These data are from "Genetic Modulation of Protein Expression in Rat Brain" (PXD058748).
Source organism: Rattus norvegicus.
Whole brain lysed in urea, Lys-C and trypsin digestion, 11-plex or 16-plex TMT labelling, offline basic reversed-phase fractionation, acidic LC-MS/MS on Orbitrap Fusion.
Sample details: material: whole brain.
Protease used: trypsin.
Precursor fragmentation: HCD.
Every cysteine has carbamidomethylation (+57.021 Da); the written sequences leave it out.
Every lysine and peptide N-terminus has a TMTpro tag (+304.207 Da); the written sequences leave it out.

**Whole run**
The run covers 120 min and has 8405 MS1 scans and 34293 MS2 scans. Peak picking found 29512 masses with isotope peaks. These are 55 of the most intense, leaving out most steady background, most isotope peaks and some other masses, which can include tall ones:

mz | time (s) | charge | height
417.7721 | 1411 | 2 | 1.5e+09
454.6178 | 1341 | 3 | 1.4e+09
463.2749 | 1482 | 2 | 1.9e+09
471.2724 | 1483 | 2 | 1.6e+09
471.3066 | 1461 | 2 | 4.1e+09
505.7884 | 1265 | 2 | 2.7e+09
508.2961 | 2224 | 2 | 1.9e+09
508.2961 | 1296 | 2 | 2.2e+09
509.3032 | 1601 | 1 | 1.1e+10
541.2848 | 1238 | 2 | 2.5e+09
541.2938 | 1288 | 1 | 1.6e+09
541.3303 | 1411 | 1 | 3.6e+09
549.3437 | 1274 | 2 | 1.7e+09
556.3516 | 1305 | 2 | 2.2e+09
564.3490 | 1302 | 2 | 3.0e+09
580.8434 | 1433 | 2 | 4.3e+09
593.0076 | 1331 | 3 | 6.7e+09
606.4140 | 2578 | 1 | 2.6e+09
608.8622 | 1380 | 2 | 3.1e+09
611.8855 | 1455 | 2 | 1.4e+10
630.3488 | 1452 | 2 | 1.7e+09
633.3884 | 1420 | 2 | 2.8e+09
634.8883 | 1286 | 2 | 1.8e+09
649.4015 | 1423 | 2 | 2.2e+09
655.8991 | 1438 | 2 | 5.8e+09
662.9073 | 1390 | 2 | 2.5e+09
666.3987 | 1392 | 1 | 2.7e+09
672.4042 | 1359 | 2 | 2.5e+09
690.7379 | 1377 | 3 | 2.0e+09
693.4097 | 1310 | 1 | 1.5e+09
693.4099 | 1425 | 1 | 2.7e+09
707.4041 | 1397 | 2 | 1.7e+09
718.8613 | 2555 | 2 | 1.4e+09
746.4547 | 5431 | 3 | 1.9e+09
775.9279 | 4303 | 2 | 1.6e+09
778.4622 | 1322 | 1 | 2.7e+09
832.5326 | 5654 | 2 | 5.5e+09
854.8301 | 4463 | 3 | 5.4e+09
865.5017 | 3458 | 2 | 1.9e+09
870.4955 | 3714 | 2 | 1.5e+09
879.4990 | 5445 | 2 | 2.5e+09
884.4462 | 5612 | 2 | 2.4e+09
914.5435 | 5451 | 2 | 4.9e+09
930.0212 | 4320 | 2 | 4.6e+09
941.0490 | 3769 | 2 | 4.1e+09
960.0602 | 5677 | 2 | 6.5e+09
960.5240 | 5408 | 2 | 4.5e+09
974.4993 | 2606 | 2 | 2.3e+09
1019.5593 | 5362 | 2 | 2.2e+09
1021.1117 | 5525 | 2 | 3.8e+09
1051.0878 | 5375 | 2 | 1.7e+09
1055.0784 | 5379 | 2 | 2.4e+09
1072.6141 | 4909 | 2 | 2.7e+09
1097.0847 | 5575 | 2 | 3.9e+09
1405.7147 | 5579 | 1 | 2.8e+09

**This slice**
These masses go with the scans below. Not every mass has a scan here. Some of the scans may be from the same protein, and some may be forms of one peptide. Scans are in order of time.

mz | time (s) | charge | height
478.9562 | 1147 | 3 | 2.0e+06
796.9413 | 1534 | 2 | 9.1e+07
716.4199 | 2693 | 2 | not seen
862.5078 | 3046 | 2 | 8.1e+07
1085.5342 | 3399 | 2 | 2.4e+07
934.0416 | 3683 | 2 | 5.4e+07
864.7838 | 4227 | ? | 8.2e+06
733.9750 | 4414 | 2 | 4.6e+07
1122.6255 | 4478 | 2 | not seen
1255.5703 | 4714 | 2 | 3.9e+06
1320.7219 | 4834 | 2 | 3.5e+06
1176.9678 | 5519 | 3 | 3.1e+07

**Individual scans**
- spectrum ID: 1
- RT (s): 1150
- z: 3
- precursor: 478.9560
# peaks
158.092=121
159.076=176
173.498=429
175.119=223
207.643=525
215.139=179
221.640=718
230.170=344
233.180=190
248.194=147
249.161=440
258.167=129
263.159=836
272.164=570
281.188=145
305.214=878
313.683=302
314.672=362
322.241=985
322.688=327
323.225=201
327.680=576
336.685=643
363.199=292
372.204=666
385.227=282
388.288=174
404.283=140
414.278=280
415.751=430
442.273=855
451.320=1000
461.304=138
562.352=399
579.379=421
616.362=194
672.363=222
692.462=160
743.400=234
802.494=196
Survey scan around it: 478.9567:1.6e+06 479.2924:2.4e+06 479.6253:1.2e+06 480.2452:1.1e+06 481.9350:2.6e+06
What each peak is:
451.320  y1 +K
579.379  y2 +Q
692.462  y3 +L
442.273  b1 +H
221.640  b1++
272.164  b2++ +T
672.363  b3 +E
336.685  b3++
743.400  b4 +A
372.204  b4++
562.352  y2-NH3
263.159  b2-H2O++
327.680  b3-H2O++
363.199  b4-H2O++
414.278  a1
305.214  whole tag
Peptide candidates:
1) HTEALQK (secure, 98%)
Source protein: NFATC2-interacting protein (Nfatc2ip, Q6AYG7)

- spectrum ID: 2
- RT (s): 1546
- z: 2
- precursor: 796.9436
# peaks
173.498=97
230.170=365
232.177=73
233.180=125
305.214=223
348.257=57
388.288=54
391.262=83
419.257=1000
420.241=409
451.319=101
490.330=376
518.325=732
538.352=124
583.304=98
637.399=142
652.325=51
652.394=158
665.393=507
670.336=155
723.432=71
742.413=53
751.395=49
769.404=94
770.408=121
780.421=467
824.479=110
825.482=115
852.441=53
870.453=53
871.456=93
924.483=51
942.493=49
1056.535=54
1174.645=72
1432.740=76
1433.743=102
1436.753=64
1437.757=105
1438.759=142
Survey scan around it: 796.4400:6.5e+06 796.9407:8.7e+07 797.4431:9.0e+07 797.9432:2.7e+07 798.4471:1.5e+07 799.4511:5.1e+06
What each peak is:
451.319  y1 +K
538.352  y2 +S
652.394  y3 +N
723.432  y4 +A
824.479  y5 +T
420.241  b1 +D
583.304  b2 +Y
670.336  b3 +S
769.404  b4 +V
870.453  b5 +T
652.325  b3-H2O
751.395  b4-H2O
852.441  b5-H2O
305.214  whole tag
825.482  y5 isotope
Peptide candidates:
1) DYSVTANSK (secure, 99%)
Source protein: L-lactate dehydrogenase A chain (Ldha, P04642) (or a close relative)

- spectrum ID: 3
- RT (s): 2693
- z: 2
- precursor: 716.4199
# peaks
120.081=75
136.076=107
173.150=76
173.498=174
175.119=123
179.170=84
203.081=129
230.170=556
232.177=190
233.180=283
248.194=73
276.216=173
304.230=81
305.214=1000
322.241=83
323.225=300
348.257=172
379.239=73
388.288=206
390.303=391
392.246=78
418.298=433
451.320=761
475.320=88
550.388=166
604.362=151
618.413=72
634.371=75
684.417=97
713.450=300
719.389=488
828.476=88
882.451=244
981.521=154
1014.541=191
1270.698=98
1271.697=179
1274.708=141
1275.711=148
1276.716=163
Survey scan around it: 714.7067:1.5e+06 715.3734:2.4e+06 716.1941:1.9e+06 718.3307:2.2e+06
What each peak is:
451.320  y1 +K
550.388  y2 +V
713.450  y3 +Y
828.476  y4 +D
1014.541  y6 +GE
418.298  b1 +I
475.320  b2 +G
604.362  b3 +E
719.389  b4 +D
882.451  b5 +Y
981.521  b6 +V
390.303  a1
136.076  immonium Y
305.214  whole tag
Peptide candidates:
1) IGEDYVK (probable, 85%)
Source protein: Glycogen phosphorylase, liver form (Pygl, P09811)

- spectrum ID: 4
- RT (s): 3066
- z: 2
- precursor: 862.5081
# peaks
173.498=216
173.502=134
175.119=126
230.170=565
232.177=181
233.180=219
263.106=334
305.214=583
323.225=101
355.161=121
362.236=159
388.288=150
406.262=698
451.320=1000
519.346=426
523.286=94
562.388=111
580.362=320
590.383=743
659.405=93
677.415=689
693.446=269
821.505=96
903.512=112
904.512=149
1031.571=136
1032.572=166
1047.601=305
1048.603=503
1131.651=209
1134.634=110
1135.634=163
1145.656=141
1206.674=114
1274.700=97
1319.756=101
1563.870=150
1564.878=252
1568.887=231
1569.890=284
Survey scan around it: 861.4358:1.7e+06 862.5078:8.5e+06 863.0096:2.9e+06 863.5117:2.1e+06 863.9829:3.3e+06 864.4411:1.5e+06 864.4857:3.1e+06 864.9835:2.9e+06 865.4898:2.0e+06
What each peak is:
451.320  y1 +K
580.362  y2 +E
693.446  y3 +L
821.505  y4 +Q
1047.601  y6 +PE
1134.634  y7 +S
406.262  b1 +T
519.346  b2 +L
590.383  b3 +A
677.415  b4 +S
903.512  b6 +PE
1031.571  b7 +Q
659.405  b4-H2O
562.388  a3
355.161  int(PEQ)
305.214  whole tag
1032.572  b7 isotope
Peptide candidates:
1) TLASPEQLEK (secure, 99%)
Source protein: TSC22 domain family protein 3 (Tsc22d3, Q9EQZ1)

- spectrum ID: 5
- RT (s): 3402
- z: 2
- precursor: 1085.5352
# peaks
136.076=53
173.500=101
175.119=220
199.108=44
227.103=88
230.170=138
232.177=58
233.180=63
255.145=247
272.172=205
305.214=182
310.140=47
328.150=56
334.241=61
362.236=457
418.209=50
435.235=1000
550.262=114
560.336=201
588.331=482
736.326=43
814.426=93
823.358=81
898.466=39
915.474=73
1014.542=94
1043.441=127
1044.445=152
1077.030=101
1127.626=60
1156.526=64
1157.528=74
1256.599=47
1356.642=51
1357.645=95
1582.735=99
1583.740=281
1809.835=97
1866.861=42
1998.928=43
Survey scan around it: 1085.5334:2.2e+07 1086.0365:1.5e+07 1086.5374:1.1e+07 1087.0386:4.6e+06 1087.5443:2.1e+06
What each peak is:
175.119  y1 +R
272.172  y2 +P
435.235  y3 +Y
550.262  y4 +D
736.326  y6 +GE
823.358  y7 +S
1043.441  y9 +GY
1156.526  y10 +I
1356.642  y12 +TV
1582.735  y14 +PE
362.236  b1 +G
588.331  b3 +PE
814.426  b5 +PE
915.474  b6 +T
1014.542  b7 +V
1127.626  b8 +I
255.145  y2-NH3
418.209  y3-NH3
334.241  a1
560.336  a3
1077.030  p-NH3++
199.108  int(PE-CO)
227.103  int(PE)
310.140  int(PET-H2O)
328.150  int(PET)
136.076  immonium Y
305.214  whole tag
1044.445  y9 isotope
1157.528  y10 isotope
Peptide candidates:
1) GPEPETVIGYSGEDYPR (secure, 99%)
Source protein: a variant or close relative of Neurofascin (Nfasc, P97685)

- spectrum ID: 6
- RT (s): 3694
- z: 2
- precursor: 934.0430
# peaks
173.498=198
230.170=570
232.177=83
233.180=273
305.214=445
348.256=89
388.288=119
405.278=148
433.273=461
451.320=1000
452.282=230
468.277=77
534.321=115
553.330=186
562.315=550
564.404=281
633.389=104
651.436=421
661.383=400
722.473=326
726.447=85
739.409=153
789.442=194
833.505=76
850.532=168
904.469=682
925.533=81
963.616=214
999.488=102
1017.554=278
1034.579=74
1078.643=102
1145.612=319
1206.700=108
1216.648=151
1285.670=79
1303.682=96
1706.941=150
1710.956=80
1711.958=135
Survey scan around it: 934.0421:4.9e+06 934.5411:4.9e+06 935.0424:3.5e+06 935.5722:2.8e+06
What each peak is:
451.320  y1 +K
564.404  y2 +L
651.436  y3 +S
722.473  y4 +A
850.532  y5 +Q
963.616  y6 +L
1078.643  y7 +D
1206.700  y8 +Q
433.273  b1 +Q
562.315  b2 +E
661.383  b3 +V
789.442  b4 +Q
904.469  b5 +D
1017.554  b6 +L
1145.612  b7 +Q
1216.648  b8 +A
1303.682  b9 +S
833.505  y5-NH3
1285.670  b9-H2O
405.278  a1
534.321  a2
633.389  a3
925.533  p-NH3++
305.214  whole tag
Peptide candidates:
1) QEVQDLQASLK (secure, 99%)
Source protein: Early endosome antigen 1 (Eea1, A0A8I6AIN6)

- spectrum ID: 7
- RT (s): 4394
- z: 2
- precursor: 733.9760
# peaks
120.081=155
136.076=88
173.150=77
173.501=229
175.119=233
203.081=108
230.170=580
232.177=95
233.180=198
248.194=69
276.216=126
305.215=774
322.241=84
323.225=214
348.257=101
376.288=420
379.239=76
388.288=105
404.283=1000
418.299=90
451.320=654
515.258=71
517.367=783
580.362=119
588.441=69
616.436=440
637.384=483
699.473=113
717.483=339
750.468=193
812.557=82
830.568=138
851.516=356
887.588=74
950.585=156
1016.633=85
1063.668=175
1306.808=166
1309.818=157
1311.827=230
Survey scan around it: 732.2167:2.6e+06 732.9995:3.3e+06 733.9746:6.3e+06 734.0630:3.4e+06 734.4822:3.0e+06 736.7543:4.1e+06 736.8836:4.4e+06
What each peak is:
451.320  y1 +K
580.362  y2 +E
637.384  y3 +G
750.468  y4 +L
950.585  y6 +LS
1063.668  y7 +L
404.283  b1 +V
517.367  b2 +L
717.483  b4 +LS
830.568  b5 +L
887.588  b6 +G
1016.633  b7 +E
699.473  b4-H2O
812.557  b5-H2O
376.288  a1
305.215  whole tag
Peptide candidates:
1) VLLSLGEK (secure, 99%)
Source protein: Pyrin (Mefv, Q9JJ25)

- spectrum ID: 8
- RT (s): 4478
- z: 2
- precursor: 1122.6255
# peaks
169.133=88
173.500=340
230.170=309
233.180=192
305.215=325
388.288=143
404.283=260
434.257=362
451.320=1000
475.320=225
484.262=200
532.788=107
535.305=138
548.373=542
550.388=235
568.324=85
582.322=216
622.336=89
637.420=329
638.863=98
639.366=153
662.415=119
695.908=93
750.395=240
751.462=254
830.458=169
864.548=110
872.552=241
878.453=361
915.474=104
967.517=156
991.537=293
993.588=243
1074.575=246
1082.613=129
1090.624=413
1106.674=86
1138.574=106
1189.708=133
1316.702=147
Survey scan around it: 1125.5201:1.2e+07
What each peak is:
451.320  y1 +K
550.388  y2 +V
637.420  y3 +S
751.462  y4 +N
864.548  y5 +L
993.588  y6 +E
1106.674  y7 +I
434.257  b1 +E
535.305  b2 +T
622.336  b3 +S
750.395  b4 +Q
878.453  b5 +Q
991.537  b6 +L
1138.574  b7 +M[+15.9949]
1189.708  y8-CH4SO
1074.575  b7-CH4SO
1316.702  b9-CH4SO
1090.624  p-CH4SO++
305.215  whole tag
Peptide candidates:
1) ETSQQLM[+15.9949]IELNSVK (secure, 99%)
Source protein: Early endosome antigen 1 (Eea1, A0A8I6AIN6)

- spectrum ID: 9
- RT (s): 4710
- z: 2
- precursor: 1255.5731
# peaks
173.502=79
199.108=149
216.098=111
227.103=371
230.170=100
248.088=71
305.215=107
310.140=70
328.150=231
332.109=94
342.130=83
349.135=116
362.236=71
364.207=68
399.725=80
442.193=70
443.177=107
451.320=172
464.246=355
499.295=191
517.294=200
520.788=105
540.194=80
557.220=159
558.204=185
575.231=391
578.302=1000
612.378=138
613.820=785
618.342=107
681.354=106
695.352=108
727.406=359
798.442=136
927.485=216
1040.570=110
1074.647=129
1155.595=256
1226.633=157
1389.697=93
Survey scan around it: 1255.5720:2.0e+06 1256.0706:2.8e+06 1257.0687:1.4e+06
What each peak is:
248.088  y2 +ND
349.135  y3 +T
575.231  y5 +PE
362.236  b1 +G
499.295  b2 +H
612.378  b3 +L
727.406  b4 +D
798.442  b5 +A
927.485  b6 +E
1040.570  b7 +L
1155.595  b8 +D
1226.633  b9 +A
1389.697  b10 +Y
695.352  b10++
332.109  y3-NH3
557.220  y5-H2O
558.204  y5-NH3
310.140  int(PET-H2O)
328.150  int(PET)
342.130  int(DPE)
442.193  int(QTDP)
443.177  int(TDPE)
305.215  whole tag
Peptide candidates:
1) GHLDAELDAYMAQTDPETND (secure, 99%)
Source protein: Chromatin target of PRMT1 protein (Chtop, Q498T2)

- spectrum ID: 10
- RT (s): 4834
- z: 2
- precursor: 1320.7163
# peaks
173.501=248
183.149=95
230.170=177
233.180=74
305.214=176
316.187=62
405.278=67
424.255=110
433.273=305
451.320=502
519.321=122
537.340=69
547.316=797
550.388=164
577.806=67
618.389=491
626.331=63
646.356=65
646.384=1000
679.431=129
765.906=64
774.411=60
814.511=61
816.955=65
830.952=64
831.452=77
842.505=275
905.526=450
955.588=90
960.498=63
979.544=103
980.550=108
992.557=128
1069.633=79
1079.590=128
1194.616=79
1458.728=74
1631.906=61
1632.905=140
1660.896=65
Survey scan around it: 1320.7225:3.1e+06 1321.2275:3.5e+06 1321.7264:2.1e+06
What each peak is:
451.320  y1 +K
550.388  y2 +V
679.431  y3 +E
905.526  y5 +PE
992.557  y6 +S
1079.590  y7 +S
1194.616  y8 +D
1458.728  y10 +TY
433.273  b1 +Q
547.316  b2 +N
646.384  b3 +V
842.505  b5 +PV
955.588  b6 +I
1069.633  b7 +N
405.278  a1
519.321  a2
618.389  a3
814.511  a5
424.255  int(PVIN)
537.340  int(PVINI)
305.214  whole tag
Peptide candidates:
1) QNVPVINITYDSSPEEVK (secure, 99%)
Source protein: Epidermal growth factor receptor kinase substrate 8 (Eps8, F1M3L7)

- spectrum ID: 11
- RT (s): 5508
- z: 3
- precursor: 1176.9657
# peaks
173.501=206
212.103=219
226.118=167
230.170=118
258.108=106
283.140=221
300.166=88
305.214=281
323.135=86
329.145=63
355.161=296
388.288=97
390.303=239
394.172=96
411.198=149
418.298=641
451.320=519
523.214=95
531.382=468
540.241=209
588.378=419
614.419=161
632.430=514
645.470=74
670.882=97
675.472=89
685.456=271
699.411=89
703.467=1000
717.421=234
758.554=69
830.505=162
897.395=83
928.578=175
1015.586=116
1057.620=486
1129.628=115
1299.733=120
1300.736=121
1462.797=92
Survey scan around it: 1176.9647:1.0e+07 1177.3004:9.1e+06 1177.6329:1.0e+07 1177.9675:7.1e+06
What each peak is:
451.320  y1 +K
588.378  y2 +H
717.421  y3 +E
830.505  y4 +I
1015.586  y6 +GQ
1129.628  y7 +N
1299.733  y9 +GL
1462.797  y10 +Y
418.298  b1 +I
531.382  b2 +L
632.430  b3 +T
703.467  b4 +A
928.578  b6 +PQ
1057.620  b7 +E
699.411  y3-H2O
614.419  b3-H2O
685.456  b4-H2O
390.303  a1
675.472  a4
212.103  int(PN)
226.118  int(PQ)
258.108  int(QE)
283.140  int(PNA)
329.145  int(AQE)
355.161  int(PQE)
411.198  int(PNAQ)
540.241  int(PNAQE)
305.214  whole tag
1300.736  y9 isotope
Peptide candidates:
1) ILTAPQEPNAQEIEDIYGLNGQIEHK (secure, 99%)
Source protein: Lipid droplet-associated hydrolase (Ldah, Q5HZX7)

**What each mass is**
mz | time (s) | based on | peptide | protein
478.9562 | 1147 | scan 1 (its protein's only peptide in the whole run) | HTEALQK | Nfatc2ip (rests on one peptide)
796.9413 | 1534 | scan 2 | DYSVTANSK | Ldha (or a close relative)
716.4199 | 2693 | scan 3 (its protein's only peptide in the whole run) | IGEDYVK | Pygl (rests on one peptide)
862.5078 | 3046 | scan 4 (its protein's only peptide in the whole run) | TLASPEQLEK | Tsc22d3 (rests on one peptide)
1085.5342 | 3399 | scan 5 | GPEPETVIGYSGEDYPR | a variant or close relative of Nfasc
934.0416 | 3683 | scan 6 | QEVQDLQASLK | Eea1
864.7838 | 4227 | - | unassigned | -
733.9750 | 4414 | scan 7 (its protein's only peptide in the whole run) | VLLSLGEK | Mefv (rests on one peptide)
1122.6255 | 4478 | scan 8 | ETSQQLM[+15.9949]IELNSVK | Eea1
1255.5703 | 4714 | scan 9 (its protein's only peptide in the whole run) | GHLDAELDAYMAQTDPETND | Chtop (rests on one peptide)
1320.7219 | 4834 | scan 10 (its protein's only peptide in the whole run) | QNVPVINITYDSSPEEVK | Eps8 (rests on one peptide)
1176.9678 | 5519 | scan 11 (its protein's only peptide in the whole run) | ILTAPQEPNAQEIEDIYGLNGQIEHK | Ldah (rests on one peptide)

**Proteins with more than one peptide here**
- Scans 6 and 8: 2 peptides of Early endosome antigen 1 (Eea1, A0A8I6AIN6). These scans cover residues 237-247 and 1071-1084 of its 1558 residues.